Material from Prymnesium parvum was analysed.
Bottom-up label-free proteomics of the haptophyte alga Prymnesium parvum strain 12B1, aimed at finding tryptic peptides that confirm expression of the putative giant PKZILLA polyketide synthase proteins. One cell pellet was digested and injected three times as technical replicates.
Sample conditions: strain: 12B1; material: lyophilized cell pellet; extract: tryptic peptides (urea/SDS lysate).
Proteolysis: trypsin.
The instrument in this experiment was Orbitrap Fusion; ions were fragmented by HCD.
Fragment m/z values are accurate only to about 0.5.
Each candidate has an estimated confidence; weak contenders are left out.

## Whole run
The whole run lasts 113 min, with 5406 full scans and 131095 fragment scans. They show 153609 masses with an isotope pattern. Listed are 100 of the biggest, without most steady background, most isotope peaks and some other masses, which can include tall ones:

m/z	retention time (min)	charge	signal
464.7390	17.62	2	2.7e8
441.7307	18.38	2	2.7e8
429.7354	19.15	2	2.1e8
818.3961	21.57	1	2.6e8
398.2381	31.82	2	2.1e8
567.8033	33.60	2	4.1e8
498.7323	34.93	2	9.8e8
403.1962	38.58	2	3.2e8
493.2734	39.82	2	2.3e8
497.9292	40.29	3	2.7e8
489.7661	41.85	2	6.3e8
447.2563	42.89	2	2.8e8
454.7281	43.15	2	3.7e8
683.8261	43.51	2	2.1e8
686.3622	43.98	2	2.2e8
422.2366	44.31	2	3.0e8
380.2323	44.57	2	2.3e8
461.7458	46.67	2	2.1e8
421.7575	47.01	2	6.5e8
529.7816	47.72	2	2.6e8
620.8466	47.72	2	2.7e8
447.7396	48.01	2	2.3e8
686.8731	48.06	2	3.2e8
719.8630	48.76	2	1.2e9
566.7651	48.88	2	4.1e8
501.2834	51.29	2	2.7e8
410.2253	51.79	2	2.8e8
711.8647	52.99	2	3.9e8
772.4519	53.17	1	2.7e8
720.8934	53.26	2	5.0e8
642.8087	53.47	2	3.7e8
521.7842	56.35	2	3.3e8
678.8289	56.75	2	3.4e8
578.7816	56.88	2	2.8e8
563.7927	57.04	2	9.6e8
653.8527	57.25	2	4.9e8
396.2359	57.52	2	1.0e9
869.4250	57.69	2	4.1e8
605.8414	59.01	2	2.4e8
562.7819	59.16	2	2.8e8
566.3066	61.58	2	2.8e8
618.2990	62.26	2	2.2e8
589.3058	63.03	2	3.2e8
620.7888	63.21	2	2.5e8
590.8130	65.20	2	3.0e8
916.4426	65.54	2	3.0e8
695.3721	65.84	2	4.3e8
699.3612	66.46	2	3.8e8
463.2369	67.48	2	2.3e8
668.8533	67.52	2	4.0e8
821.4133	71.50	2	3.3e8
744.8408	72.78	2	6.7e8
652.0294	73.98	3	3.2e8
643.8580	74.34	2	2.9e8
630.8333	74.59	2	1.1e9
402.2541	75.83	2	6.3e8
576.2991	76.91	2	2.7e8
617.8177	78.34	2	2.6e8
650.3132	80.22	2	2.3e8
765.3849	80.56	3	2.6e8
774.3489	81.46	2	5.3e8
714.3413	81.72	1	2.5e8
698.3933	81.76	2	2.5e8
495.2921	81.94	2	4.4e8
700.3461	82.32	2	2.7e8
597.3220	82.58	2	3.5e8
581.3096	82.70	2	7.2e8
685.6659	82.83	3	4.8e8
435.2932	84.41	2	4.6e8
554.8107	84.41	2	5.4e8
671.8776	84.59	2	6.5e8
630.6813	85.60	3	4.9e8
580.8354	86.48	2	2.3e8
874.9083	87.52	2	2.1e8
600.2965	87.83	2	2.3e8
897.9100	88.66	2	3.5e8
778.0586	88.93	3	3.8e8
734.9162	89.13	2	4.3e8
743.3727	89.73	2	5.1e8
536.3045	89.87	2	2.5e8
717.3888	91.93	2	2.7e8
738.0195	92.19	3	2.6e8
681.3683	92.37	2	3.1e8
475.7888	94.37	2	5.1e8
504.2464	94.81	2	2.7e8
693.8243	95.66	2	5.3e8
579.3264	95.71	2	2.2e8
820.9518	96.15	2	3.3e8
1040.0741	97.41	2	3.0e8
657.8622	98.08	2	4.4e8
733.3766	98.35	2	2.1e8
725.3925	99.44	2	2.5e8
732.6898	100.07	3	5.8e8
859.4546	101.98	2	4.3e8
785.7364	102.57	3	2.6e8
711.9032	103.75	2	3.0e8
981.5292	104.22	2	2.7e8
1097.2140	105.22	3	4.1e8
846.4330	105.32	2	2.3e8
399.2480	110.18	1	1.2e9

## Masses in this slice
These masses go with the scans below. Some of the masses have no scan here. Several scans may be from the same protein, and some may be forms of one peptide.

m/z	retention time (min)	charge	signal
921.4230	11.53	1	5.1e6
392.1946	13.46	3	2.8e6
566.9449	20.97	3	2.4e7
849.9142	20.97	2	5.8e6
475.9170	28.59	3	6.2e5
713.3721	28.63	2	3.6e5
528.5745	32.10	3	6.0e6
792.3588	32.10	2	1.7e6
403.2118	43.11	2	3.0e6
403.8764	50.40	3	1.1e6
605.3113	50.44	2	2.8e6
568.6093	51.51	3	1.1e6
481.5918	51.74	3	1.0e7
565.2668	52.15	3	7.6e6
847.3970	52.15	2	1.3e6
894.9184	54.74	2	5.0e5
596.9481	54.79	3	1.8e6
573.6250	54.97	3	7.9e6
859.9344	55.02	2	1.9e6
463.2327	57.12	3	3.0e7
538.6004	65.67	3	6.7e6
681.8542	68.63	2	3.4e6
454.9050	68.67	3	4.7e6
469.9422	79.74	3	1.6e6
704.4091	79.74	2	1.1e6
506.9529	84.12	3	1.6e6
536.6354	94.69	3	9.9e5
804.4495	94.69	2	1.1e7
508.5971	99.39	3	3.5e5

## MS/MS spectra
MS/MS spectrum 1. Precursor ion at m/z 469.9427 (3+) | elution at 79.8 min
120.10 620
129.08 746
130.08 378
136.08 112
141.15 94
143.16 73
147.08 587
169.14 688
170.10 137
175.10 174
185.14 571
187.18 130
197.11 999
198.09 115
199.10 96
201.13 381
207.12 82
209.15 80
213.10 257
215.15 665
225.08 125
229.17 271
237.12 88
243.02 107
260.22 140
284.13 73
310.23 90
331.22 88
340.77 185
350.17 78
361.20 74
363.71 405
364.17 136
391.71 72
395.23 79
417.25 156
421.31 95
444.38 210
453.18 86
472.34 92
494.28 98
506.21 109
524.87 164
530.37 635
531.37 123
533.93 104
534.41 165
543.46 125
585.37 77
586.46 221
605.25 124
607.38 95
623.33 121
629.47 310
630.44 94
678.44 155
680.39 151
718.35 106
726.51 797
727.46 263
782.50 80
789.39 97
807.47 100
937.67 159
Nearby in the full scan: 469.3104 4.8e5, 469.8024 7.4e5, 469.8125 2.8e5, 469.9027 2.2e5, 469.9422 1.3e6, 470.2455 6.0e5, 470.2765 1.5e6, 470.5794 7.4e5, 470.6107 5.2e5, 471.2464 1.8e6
Interpretation: ELVESGIHVLAIK [99%]
From: Pyruvate carboxylase (AB1Y20_000691, A0AB34K658)
Peak annotations: 147.08 -> y1; 260.22 -> y2; 331.22 -> y3; 444.38 -> y4; 543.46 -> y5; 680.39 -> y6; 340.77 -> y6^2; 937.67 -> y9; 533.93 -> y10^2; 129.08 -> y1-H2O; 225.08 -> b2-H2O; 453.18 -> b4-H2O; 215.15 -> a2; 530.37 -> b10-H2O^2 or a5

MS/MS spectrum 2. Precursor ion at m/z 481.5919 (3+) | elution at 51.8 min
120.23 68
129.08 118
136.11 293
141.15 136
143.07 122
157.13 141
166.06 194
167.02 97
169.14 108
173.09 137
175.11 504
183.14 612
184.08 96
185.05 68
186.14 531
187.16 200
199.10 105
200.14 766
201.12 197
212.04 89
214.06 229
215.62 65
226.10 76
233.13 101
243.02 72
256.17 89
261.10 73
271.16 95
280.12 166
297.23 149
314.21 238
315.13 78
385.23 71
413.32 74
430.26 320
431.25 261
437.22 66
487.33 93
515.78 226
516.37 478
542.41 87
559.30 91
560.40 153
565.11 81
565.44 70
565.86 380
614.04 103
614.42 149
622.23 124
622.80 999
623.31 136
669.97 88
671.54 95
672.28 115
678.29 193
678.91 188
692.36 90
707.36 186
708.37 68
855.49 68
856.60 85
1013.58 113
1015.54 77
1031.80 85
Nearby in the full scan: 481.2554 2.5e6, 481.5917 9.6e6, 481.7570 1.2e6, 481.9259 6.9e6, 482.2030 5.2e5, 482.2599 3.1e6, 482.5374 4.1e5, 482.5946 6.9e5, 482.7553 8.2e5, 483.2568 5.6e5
Interpretation: AQNVGTALEEVRR [99%]
From: Uncharacterized protein (AB1Y20_003908, A0AB34J558)
Peak annotations: 175.11 -> y1; 430.26 -> y3; 215.62 -> y3^2; 559.30 -> y4; 437.22 -> y7^2; 487.33 -> y8^2; 515.78 -> y9^2; 565.44 -> y10^2; 622.80 -> y11^2; 200.14 -> b2; 1013.58 -> b10; 157.13 -> y1-H2O; 542.41 -> y4-NH3; 855.49 -> y7-NH3; 183.14 -> b2-NH3; 297.23 -> b3-NH3; 385.23 -> a4; 314.21 -> b3 or y2-NH3

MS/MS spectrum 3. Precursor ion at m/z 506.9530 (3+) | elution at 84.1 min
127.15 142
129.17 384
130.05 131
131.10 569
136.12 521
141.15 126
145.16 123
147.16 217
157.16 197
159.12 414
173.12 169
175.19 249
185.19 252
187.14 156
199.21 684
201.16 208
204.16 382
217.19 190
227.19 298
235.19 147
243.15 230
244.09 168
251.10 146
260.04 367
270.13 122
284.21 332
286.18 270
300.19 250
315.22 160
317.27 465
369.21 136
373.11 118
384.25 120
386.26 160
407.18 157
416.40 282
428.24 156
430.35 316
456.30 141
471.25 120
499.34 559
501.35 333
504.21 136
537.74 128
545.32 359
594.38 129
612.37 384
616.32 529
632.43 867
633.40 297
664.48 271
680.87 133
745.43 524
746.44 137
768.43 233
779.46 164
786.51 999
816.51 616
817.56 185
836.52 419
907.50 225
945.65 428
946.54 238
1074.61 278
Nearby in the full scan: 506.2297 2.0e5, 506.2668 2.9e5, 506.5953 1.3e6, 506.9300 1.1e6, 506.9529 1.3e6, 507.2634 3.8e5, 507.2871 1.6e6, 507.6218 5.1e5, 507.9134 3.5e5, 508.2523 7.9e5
Interpretation: AKDALLAGDYALLGK [99%]
From: Galactokinase (AB1Y20_021964, A0AB34JGH7)
Peak annotations: 147.16 -> y1; 204.16 -> y2; 317.27 -> y3; 159.12 -> y3^2; 430.35 -> y4; 501.35 -> y5; 664.48 -> y6; 779.46 -> y7; 836.52 -> y8; 907.50 -> y9; 315.22 -> b3; 386.26 -> b4; 499.34 -> b5; 612.37 -> b6; 428.24 -> b9^2; 545.32 -> b11^2; 129.17 -> y1-H2O; 187.14 -> y2-NH3; 300.19 -> y3-NH3; 369.21 -> b4-NH3; 136.12 -> Imm-Y

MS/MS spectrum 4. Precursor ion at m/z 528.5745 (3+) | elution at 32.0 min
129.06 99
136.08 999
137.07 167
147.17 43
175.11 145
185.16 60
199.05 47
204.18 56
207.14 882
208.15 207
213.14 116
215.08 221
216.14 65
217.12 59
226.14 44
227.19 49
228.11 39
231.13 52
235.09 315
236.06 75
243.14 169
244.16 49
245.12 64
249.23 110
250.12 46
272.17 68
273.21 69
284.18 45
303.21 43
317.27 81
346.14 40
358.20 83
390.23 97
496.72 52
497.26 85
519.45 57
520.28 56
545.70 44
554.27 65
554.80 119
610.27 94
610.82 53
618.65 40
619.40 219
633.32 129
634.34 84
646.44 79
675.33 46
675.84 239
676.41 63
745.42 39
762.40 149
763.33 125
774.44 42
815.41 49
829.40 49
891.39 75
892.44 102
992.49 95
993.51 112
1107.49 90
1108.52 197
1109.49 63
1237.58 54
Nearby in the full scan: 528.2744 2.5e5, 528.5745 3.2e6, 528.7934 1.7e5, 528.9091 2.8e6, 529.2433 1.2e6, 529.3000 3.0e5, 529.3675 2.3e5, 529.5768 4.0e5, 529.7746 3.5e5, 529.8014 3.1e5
Interpretation: AYLEDTEENESKR [99%]
From: Uncharacterized protein (AB1Y20_003908, A0AB34J558)
Peak annotations: 175.11 -> y1; 303.21 -> y2; 390.23 -> y3; 633.32 -> y5; 317.27 -> y5^2; 762.40 -> y6; 891.39 -> y7; 992.49 -> y8; 496.72 -> y8^2; 1107.49 -> y9; 554.27 -> y9^2; 235.09 -> b2; 207.14 -> a2; 136.08 -> Imm-Y

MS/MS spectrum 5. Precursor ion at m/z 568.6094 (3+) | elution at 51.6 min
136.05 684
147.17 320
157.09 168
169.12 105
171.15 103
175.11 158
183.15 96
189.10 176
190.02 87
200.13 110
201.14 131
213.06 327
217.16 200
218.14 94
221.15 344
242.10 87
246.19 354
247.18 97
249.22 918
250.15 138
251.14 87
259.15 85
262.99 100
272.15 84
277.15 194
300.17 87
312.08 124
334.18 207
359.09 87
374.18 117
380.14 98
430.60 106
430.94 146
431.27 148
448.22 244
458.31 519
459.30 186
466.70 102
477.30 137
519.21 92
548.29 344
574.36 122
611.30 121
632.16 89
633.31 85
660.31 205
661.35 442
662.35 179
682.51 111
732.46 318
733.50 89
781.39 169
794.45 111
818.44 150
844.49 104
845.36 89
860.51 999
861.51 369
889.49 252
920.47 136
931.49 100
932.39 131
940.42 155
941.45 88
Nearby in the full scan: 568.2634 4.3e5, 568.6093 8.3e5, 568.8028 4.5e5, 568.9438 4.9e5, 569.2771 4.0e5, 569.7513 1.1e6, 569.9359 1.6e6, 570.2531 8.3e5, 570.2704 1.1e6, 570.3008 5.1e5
Interpretation: LHEHDLDAISDPDVK [99%]
From: Carbonic anhydrase (AB1Y20_018854, A0AB34JPN4)
Peak annotations: 147.17 -> y1; 246.19 -> y2; 458.31 -> y4; 660.31 -> y6; 844.49 -> y8; 380.14 -> b3; 259.15 -> b4^2; 860.51 -> b7; 430.94 -> b7^2; 931.49 -> b8; 459.30 -> y4 iso1; 861.51 -> b7 iso1

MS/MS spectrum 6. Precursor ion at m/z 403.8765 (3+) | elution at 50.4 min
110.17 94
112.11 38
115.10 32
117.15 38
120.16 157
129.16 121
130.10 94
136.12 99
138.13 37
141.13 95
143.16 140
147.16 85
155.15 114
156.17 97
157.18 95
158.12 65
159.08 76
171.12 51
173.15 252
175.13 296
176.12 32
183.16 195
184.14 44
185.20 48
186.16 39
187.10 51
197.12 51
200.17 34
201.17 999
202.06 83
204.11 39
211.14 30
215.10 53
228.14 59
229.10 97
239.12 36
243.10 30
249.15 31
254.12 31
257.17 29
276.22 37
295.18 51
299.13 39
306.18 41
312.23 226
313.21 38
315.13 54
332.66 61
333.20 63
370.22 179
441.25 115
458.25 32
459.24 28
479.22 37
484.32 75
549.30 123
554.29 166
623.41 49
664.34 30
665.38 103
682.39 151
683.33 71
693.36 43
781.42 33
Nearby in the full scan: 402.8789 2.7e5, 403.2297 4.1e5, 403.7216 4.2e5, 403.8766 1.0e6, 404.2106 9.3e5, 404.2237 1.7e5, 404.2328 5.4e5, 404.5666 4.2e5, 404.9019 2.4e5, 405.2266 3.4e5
Interpretation: DLEAVQLEHR [99%]
From: PH domain-containing protein (AB1Y20_002775, A0AB34JCS0)
Peak annotations: 175.13 -> y1; 312.23 -> y2; 441.25 -> y3; 554.29 -> y4; 682.39 -> y5; 781.42 -> y6; 229.10 -> b2; 295.18 -> y2-NH3; 665.38 -> y5-NH3; 211.14 -> b2-H2O; 201.17 -> a2; 110.17 -> Imm-H; 683.33 -> y5 iso1

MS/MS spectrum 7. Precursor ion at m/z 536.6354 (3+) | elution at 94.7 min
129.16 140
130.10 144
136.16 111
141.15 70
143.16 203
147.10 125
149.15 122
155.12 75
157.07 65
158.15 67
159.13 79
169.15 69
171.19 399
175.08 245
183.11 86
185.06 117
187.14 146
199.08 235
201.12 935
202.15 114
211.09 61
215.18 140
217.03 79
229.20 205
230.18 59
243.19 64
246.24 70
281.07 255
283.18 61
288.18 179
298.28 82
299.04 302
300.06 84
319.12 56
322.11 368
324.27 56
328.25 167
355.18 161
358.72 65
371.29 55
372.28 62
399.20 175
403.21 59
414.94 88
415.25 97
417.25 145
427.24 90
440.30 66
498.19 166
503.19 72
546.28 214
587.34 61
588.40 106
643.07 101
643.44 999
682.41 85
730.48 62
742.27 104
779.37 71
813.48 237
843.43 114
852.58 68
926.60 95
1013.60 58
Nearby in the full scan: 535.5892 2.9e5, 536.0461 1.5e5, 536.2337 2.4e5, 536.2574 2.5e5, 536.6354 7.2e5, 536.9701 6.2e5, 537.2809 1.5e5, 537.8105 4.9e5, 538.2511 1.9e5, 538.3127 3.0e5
Interpretation: VVEVAPSIGLPEELR [99%]
From: Pyruvate carboxylase (AB1Y20_000691, A0AB34K658)
Peak annotations: 175.08 -> y1; 288.18 -> y2; 417.25 -> y3; 546.28 -> y4; 643.44 -> y5; 322.11 -> y5^2; 813.48 -> y7; 926.60 -> y8; 1013.60 -> y9; 199.08 -> b2; 328.25 -> b3; 427.24 -> b4; 498.19 -> b5; 298.28 -> b6^2; 682.41 -> b7; 852.58 -> b9; 157.07 -> y1-H2O; 158.15 -> y1-NH3; 587.34 -> b12-H2O^2; 171.19 -> a2

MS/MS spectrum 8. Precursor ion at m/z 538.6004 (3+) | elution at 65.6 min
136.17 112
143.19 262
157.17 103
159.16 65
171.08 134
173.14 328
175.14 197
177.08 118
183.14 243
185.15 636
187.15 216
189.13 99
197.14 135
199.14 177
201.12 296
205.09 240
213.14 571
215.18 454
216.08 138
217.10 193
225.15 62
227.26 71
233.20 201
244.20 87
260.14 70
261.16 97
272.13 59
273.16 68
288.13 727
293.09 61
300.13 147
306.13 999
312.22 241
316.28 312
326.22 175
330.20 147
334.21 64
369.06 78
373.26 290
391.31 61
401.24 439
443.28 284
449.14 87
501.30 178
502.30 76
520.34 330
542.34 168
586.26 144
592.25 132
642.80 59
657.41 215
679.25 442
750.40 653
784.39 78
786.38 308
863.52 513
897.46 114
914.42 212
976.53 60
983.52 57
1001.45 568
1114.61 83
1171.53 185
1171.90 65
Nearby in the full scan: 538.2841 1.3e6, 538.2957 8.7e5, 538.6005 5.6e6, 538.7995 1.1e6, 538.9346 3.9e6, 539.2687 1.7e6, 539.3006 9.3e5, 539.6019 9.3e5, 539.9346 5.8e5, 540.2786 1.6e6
Interpretation: LSEIGLSQEDVHMR [99%]
From: Pyruvate carboxylase (AB1Y20_000691, A0AB34K658)
Peak annotations: 175.14 -> y1; 306.13 -> y2; 542.34 -> y4; 272.13 -> y4^2; 657.41 -> y5; 786.38 -> y6; 914.42 -> y7; 1001.45 -> y8; 501.30 -> y8^2; 1114.61 -> y9; 391.31 -> y10^3; 642.80 -> y11^2; 201.12 -> b2; 330.20 -> b3; 157.17 -> y1-H2O; 288.13 -> y2-H2O; 983.52 -> y8-H2O; 183.14 -> b2-H2O; 312.22 -> b3-H2O; 173.14 -> a2; 443.28 -> y3 or b4; 586.26 -> y10^2 or b11^2; 1171.53 -> y10 or b11

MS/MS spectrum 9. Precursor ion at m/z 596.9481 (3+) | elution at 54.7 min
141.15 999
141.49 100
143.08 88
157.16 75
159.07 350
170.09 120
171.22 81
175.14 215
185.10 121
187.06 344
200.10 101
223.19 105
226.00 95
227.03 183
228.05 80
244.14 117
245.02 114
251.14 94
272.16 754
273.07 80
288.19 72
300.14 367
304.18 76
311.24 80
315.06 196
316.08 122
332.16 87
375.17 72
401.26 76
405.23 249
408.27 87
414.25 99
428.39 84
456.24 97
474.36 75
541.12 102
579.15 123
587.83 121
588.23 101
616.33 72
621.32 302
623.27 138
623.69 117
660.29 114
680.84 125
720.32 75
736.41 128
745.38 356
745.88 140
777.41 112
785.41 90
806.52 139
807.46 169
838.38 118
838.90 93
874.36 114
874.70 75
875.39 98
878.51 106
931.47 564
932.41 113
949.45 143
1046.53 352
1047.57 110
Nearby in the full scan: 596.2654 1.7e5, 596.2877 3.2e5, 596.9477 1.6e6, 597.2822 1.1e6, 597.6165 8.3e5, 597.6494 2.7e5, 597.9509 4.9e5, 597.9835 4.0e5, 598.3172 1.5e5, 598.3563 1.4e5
Interpretation: LWEDAKDGPGVTDTER [99%]
From: Uncharacterized protein (AB1Y20_011272, A0AB34INT6)
Peak annotations: 175.14 -> y1; 304.18 -> y2; 405.23 -> y3; 621.32 -> y5; 311.24 -> y5^2; 720.32 -> y6; 777.41 -> y7; 874.36 -> y8; 931.47 -> y9; 1046.53 -> y10; 587.83 -> y11^2; 623.27 -> y12^2; 680.84 -> y13^2; 745.38 -> y14^2; 838.38 -> y15^2; 300.14 -> b2; 157.16 -> y1-H2O; 272.16 -> a2; 401.26 -> a3; 159.07 -> Imm-W; 932.41 -> y9 iso1; 1047.57 -> y10 iso1

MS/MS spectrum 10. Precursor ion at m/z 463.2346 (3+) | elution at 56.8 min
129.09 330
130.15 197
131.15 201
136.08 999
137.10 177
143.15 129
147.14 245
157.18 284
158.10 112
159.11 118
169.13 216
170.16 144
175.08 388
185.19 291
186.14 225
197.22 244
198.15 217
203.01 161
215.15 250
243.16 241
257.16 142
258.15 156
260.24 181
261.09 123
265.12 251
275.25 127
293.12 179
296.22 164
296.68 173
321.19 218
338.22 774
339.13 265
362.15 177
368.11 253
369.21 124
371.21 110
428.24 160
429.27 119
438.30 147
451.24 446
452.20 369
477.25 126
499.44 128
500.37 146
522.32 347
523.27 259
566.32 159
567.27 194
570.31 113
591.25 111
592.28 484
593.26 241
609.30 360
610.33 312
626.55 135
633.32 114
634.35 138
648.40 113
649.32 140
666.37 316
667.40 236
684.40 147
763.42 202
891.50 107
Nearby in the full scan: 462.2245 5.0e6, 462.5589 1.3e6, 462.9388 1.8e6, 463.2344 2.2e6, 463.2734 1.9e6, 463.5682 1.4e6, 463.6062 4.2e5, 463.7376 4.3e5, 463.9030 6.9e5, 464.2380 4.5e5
Interpretation: QIHDDLGSAIYR [99%]
From: Uncharacterized protein (AB1Y20_003908, A0AB34J558)
Peak annotations: 175.08 -> y1; 338.22 -> y2; 451.24 -> y3; 522.32 -> y4; 666.37 -> y6; 321.19 -> y2-NH3; 477.25 -> b4-NH3; 362.15 -> b3-NH3 or b6^2; 591.25 -> b5-H2O or y5-H2O; 592.28 -> b5-NH3 or y5-NH3; 609.30 -> b5 or y5; 136.08 -> Imm-Y

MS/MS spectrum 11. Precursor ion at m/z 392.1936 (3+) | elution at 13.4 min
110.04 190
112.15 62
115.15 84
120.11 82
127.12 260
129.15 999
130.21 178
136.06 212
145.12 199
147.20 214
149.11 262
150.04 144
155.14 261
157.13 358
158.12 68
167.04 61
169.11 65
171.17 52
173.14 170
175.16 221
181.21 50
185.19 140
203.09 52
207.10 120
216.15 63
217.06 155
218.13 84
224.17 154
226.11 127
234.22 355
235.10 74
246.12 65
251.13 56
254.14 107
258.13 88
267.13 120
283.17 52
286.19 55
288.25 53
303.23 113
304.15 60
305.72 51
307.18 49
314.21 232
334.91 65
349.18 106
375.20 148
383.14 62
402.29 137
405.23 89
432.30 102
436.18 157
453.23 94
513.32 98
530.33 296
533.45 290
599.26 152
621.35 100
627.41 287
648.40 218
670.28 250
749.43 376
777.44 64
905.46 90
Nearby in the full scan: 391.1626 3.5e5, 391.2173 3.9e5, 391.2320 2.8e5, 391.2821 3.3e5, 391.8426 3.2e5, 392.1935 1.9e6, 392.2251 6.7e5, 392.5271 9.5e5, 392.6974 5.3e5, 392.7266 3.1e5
Interpretation: DGPGVTDTERK [99%]
From: Uncharacterized protein (AB1Y20_011272, A0AB34INT6)
Peak annotations: 147.20 -> y1; 303.23 -> y2; 432.30 -> y3; 533.45 -> y4; 648.40 -> y5; 749.43 -> y6; 375.20 -> y6^2; 905.46 -> y8; 453.23 -> y8^2; 530.33 -> y10^2; 173.14 -> b2; 129.15 -> y1-H2O; 286.19 -> y2-NH3; 155.14 -> b2-H2O; 145.12 -> a2

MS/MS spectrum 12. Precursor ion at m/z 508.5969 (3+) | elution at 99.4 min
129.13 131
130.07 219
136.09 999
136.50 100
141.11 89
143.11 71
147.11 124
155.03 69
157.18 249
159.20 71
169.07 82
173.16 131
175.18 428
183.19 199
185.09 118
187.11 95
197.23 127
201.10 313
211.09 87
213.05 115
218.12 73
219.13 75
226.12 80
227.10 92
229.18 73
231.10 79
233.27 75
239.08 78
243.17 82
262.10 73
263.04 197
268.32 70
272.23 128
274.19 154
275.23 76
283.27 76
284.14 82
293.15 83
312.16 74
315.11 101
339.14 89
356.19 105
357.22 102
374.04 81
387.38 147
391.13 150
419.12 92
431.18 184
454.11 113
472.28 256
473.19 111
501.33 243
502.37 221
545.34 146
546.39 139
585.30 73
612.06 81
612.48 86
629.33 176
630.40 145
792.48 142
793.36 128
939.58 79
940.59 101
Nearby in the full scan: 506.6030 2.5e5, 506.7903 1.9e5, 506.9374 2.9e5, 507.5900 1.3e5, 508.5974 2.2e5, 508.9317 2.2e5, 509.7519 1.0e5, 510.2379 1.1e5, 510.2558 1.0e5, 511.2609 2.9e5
Interpretation: EAEAAIFYQNLVR [99%]
From: Pyruvate kinase (AB1Y20_006567, A0AB34IXT3)
Peak annotations: 175.18 -> y1; 274.19 -> y2; 387.38 -> y3; 501.33 -> y4; 629.33 -> y5; 792.48 -> y6; 939.58 -> y7; 201.10 -> b2; 472.28 -> b5; 585.30 -> b6; 293.15 -> b6^2; 157.18 -> y1-H2O; 312.16 -> b3-H2O; 284.14 -> b6-H2O^2; 173.16 -> a2; 136.09 -> Imm-Y; 473.19 -> b5 iso1

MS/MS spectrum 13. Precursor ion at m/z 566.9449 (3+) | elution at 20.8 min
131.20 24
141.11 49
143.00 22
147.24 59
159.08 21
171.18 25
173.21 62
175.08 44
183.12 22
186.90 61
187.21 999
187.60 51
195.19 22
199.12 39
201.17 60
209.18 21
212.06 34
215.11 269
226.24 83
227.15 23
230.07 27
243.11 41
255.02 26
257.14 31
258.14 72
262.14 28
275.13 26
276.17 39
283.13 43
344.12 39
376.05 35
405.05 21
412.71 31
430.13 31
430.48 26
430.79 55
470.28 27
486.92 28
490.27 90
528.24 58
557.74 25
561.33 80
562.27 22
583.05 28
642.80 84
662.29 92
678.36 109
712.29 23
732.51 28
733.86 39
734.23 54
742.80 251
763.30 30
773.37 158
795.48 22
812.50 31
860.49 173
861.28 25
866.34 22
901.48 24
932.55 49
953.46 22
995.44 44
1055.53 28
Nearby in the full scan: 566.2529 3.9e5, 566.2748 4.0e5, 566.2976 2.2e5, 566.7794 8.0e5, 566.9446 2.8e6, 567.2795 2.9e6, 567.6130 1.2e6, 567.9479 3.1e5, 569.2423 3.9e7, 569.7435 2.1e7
Interpretation: TLEAGGDGPKPADNTQK [99%]
From: Uncharacterized protein (AB1Y20_002008, A0AB34JA13)
Peak annotations: 147.24 -> y1; 275.13 -> y2; 490.27 -> y4; 773.37 -> y7; 901.48 -> y8; 1055.53 -> y10; 528.24 -> y10^2; 642.80 -> y13^2; 678.36 -> y14^2; 742.80 -> y15^2; 215.11 -> b2; 344.12 -> b3; 662.29 -> b14^2; 187.21 -> a2; 561.33 -> parent-H2O^3

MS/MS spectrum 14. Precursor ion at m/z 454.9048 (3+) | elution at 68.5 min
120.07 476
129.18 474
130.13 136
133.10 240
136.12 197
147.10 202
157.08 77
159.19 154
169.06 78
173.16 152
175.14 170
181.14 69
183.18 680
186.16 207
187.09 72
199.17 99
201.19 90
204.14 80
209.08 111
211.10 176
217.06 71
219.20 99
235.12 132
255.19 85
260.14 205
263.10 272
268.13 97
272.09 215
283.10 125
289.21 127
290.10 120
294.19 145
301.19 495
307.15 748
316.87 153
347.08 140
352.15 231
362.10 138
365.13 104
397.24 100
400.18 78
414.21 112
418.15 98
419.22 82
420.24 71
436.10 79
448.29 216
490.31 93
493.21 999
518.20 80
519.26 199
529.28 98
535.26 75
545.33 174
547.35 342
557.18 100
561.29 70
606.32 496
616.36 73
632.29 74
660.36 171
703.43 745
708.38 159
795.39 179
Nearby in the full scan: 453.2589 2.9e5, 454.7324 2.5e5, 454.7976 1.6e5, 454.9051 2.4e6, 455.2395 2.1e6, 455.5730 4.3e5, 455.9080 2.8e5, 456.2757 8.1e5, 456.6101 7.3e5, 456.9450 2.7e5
Interpretation: GKDFVLPIGEC[+57.0215]K [99%]
From: Pyruvate dehydrogenase E1 component subunit beta (AB1Y20_019886, A0AB34JWF9)
Peak annotations: 147.10 -> y1; 307.15 -> y2; 493.21 -> y4; 606.32 -> y5; 703.43 -> y6; 352.15 -> y6^2; 186.16 -> b2; 301.19 -> b3; 448.29 -> b4; 547.35 -> b5; 660.36 -> b6; 129.18 -> y1-H2O; 289.21 -> y2-H2O; 169.06 -> b2-NH3; 529.28 -> b5-H2O or b10^2; 120.07 -> Imm-F

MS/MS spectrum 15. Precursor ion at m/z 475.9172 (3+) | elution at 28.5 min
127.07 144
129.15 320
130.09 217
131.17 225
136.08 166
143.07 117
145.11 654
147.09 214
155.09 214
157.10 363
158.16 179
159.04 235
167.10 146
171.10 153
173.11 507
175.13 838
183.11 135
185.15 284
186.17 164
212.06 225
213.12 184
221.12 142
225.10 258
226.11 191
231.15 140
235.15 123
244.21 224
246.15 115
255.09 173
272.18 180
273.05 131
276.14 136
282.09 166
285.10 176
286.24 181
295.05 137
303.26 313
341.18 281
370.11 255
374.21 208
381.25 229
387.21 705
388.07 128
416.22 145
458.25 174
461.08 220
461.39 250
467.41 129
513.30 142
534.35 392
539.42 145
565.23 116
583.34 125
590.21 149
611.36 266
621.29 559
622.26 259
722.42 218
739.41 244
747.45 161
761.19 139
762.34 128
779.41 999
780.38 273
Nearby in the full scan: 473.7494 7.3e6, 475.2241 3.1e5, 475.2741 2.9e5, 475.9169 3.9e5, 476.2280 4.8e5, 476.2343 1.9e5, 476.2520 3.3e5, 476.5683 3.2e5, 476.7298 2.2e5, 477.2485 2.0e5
Interpretation: RTTAGEASSVPPPR [98%]
From: Proteophosphoglycan ppg4 (AB1Y20_014583, A0AB34IB80)
Peak annotations: 175.13 -> y1; 272.18 -> y2; 565.23 -> y5; 739.41 -> y7; 534.35 -> y11^2; 244.21 -> b5^2; 157.10 -> y1-H2O; 341.18 -> b3-H2O; 129.15 -> a1

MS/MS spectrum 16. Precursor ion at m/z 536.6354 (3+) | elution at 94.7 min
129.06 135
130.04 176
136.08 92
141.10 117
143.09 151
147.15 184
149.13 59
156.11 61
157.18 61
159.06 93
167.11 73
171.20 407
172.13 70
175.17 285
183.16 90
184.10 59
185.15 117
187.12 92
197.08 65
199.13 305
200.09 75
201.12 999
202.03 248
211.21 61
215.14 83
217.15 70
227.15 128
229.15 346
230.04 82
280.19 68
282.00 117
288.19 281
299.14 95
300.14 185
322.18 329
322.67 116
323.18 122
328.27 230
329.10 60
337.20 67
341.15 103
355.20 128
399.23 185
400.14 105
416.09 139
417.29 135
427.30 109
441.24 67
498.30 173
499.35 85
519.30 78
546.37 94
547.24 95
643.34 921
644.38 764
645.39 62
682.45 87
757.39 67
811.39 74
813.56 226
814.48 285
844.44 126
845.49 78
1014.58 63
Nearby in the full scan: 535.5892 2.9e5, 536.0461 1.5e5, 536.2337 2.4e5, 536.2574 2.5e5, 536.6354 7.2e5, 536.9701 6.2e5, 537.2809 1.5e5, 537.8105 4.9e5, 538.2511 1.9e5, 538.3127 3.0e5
Same precursor as scan 7 and at about the same time. The peaks in common include scan 7's b7, y1, y2, y3, y4, y5, y5^2 and y7.
Interpretation: VVEVAPSIGLPEELR [99%]
From: Pyruvate carboxylase (AB1Y20_000691, A0AB34K658)
Peak annotations: 175.17 -> y1; 288.19 -> y2; 417.29 -> y3; 546.37 -> y4; 643.34 -> y5; 322.18 -> y5^2; 813.56 -> y7; 199.13 -> b2; 328.27 -> b3; 427.30 -> b4; 498.30 -> b5; 682.45 -> b7; 171.20 -> a2; 300.14 -> a3

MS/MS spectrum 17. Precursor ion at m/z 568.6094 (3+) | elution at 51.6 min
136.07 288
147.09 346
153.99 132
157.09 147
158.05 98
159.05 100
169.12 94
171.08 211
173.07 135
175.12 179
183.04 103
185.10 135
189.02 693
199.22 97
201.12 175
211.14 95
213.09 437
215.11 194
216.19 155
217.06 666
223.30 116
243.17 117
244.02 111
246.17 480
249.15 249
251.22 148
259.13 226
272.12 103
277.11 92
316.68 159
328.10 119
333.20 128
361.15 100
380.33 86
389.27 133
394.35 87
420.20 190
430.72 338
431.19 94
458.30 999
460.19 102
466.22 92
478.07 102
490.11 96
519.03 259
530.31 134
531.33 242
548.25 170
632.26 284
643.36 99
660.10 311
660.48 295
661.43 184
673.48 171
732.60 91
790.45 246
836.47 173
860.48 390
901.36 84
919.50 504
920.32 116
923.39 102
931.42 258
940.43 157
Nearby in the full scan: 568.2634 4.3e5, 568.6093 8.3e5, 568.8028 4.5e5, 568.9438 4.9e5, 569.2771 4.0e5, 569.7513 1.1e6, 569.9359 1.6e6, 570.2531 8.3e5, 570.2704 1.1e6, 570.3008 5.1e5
The same precursor as scan 5 and at about the same time. Recurring here: that scan's b4^2, b7, b7^2, b8, y1, y2 and y4.
Interpretation: LHEHDLDAISDPDVK [99%]
From: Carbonic anhydrase (AB1Y20_018854, A0AB34JPN4)
Peak annotations: 147.09 -> y1; 246.17 -> y2; 361.15 -> y3; 458.30 -> y4; 251.22 -> b2; 259.13 -> b4^2; 632.26 -> b5; 316.68 -> b5^2; 860.48 -> b7; 430.72 -> b7^2; 931.42 -> b8; 466.22 -> b8^2

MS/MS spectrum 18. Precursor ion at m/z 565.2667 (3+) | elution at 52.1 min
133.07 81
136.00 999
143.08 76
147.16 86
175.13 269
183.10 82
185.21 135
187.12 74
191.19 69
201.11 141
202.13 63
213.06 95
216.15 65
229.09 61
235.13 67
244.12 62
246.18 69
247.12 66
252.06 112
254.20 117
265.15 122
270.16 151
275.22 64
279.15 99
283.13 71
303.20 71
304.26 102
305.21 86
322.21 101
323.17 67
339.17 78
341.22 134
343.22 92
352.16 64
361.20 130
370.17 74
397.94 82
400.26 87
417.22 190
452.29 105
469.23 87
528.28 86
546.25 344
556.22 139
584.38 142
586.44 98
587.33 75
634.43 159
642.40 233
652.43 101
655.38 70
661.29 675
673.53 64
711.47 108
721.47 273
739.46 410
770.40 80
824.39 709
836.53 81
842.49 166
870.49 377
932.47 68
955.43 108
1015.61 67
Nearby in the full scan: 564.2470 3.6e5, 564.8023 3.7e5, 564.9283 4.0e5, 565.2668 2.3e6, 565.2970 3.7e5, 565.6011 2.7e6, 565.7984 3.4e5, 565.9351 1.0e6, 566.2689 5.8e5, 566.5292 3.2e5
Interpretation: PRPTLSSMYDENGAR [99%]
From: RRM domain-containing protein (AB1Y20_016262, A0AB34IC98)
Peak annotations: 175.13 -> y1; 246.18 -> y2; 303.20 -> y3; 417.22 -> y4; 546.25 -> y5; 661.29 -> y6; 824.39 -> y7; 955.43 -> y8; 254.20 -> b2; 452.29 -> b4; 283.13 -> b5^2; 652.43 -> b6; 739.46 -> b7; 370.17 -> b7^2; 870.49 -> b8; 229.09 -> y2-NH3; 400.26 -> y4-NH3; 528.28 -> y5-H2O; 469.23 -> y8-H2O^2; 556.22 -> y10-H2O^2; 634.43 -> b6-H2O; 361.20 -> b7-H2O^2; 1015.61 -> b9-H2O; 136.00 -> Imm-Y

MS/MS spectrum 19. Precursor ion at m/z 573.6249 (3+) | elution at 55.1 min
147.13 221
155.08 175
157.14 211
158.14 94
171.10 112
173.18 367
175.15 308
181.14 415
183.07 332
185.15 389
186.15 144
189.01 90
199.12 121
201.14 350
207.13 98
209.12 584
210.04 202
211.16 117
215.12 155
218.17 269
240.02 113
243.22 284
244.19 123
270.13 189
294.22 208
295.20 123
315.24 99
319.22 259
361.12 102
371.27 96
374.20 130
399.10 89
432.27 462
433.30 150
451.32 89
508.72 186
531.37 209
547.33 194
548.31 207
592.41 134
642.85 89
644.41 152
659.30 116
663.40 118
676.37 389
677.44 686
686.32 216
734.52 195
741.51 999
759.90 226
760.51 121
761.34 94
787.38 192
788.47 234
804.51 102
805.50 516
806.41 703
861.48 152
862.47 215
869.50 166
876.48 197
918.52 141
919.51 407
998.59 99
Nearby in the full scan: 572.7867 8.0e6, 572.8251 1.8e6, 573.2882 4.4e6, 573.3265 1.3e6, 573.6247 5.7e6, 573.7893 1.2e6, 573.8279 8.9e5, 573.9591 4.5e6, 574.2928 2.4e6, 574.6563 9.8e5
Interpretation: EAFSTNAEKPLVAADR [99%]
From: PDZ domain-containing protein (AB1Y20_007720, A0AB34IVU3)
Peak annotations: 175.15 -> y1; 181.14 -> y3^2; 432.27 -> y4; 531.37 -> y5; 644.41 -> y6; 741.51 -> y7; 371.27 -> y7^2; 869.50 -> y8; 998.59 -> y9; 592.41 -> y11^2; 642.85 -> y12^2; 686.32 -> y13^2; 759.90 -> y14^2; 201.14 -> b2; 157.14 -> y1-H2O; 183.07 -> b2-H2O; 173.18 -> a2; 361.12 -> y3 or b7^2; 433.30 -> y4 iso1

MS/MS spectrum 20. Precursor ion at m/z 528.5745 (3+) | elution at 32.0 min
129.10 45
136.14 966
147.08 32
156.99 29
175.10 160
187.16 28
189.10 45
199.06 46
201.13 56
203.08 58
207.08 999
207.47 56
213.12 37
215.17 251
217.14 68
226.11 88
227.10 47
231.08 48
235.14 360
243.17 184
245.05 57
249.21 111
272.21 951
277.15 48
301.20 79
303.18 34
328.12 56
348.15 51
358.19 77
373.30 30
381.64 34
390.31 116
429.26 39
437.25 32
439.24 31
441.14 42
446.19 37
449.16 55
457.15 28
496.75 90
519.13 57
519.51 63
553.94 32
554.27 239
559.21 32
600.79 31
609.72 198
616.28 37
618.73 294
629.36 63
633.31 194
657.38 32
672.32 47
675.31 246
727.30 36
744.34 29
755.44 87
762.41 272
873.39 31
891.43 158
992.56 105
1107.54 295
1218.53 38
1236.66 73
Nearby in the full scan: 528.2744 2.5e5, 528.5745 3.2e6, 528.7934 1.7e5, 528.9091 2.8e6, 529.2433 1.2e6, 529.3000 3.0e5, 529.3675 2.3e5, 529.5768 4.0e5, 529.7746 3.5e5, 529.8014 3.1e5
Same precursor as scan 4 and at about the same time. Shared peaks include scan 4's y3, y5, y6, y7, y8, y8^2, y9 and y9^2.
Interpretation: AYLEDTEENESKR [99%]
From: Uncharacterized protein (AB1Y20_003908, A0AB34J558)
Peak annotations: 175.10 -> y1; 303.18 -> y2; 390.31 -> y3; 633.31 -> y5; 762.41 -> y6; 381.64 -> y6^2; 891.43 -> y7; 446.19 -> y7^2; 992.56 -> y8; 496.75 -> y8^2; 1107.54 -> y9; 554.27 -> y9^2; 1236.66 -> y10; 618.73 -> y10^2; 235.14 -> b2; 348.15 -> b3; 873.39 -> y7-H2O; 437.25 -> y7-H2O^2; 1218.53 -> y10-H2O; 609.72 -> y10-H2O^2; 217.14 -> b2-H2O; 207.08 -> a2; 249.21 -> y6-H2O^3 or y6-NH3^3; 675.31 -> y11^2 or b6-H2O; 136.14 -> Imm-Y

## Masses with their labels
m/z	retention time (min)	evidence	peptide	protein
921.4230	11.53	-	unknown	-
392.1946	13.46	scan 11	DGPGVTDTERK	Uncharacterized protein (A0AB34INT6)
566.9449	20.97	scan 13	TLEAGGDGPKPADNTQK	Uncharacterized protein (A0AB34JA13)
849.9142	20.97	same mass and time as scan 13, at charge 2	TLEAGGDGPKPADNTQK	Uncharacterized protein (A0AB34JA13)
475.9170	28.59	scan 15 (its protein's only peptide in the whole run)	RTTAGEASSVPPPR	Proteophosphoglycan ppg4 (A0AB34IB80) (rests on one peptide)
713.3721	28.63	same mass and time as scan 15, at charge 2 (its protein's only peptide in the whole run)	RTTAGEASSVPPPR	Proteophosphoglycan ppg4 (A0AB34IB80) (rests on one peptide)
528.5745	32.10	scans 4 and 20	AYLEDTEENESKR	Uncharacterized protein (A0AB34J558)
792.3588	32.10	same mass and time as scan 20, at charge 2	AYLEDTEENESKR	Uncharacterized protein (A0AB34J558)
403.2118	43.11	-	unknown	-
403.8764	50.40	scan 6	DLEAVQLEHR	PH domain-containing protein (A0AB34JCS0)
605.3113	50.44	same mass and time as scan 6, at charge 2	DLEAVQLEHR	PH domain-containing protein (A0AB34JCS0)
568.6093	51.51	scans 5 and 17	LHEHDLDAISDPDVK	Carbonic anhydrase (A0AB34JPN4)
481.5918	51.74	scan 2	AQNVGTALEEVRR	Uncharacterized protein (A0AB34J558)
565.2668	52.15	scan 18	PRPTLSSMYDENGAR	RRM domain-containing protein (A0AB34IC98)
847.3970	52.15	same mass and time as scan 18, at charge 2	PRPTLSSMYDENGAR	RRM domain-containing protein (A0AB34IC98)
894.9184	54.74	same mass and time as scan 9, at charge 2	LWEDAKDGPGVTDTER	Uncharacterized protein (A0AB34INT6)
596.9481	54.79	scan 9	LWEDAKDGPGVTDTER	Uncharacterized protein (A0AB34INT6)
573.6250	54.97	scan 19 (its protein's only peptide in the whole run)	EAFSTNAEKPLVAADR	PDZ domain-containing protein (A0AB34IVU3) (rests on one peptide)
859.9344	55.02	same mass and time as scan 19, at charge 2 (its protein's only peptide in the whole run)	EAFSTNAEKPLVAADR	PDZ domain-containing protein (A0AB34IVU3) (rests on one peptide)
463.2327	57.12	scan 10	QIHDDLGSAIYR	Uncharacterized protein (A0AB34J558)
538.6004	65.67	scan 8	LSEIGLSQEDVHMR	Pyruvate carboxylase (A0AB34K658)
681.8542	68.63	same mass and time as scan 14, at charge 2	GKDFVLPIGEC[+57.0215]K	Pyruvate dehydrogenase E1 component subunit beta (A0AB34JWF9)
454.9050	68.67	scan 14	GKDFVLPIGEC[+57.0215]K	Pyruvate dehydrogenase E1 component subunit beta (A0AB34JWF9)
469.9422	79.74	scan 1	ELVESGIHVLAIK	Pyruvate carboxylase (A0AB34K658)
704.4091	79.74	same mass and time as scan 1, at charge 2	ELVESGIHVLAIK	Pyruvate carboxylase (A0AB34K658)
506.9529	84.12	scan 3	AKDALLAGDYALLGK	Galactokinase (A0AB34JGH7)
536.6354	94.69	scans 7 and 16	VVEVAPSIGLPEELR	Pyruvate carboxylase (A0AB34K658)
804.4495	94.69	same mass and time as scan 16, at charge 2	VVEVAPSIGLPEELR	Pyruvate carboxylase (A0AB34K658)
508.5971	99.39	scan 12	EAEAAIFYQNLVR	Pyruvate kinase (A0AB34IXT3)

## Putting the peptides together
- Scans 1, 7, 8 and 16: 3 peptides of Pyruvate carboxylase (AB1Y20_000691, A0AB34K658). These scans cover residues 286-300, 370-383 and 746-758 of its 1194 residues.
- Scans 2, 4, 10 and 20: 3 peptides of Uncharacterized protein (AB1Y20_003908, A0AB34J558). These scans cover residues 224-236, 448-460 and 818-829 of its 1054 residues.
- Scans 9 and 11: 2 peptides of Uncharacterized protein (AB1Y20_011272, A0AB34INT6). These scans cover residues 45-61 of its 171 residues.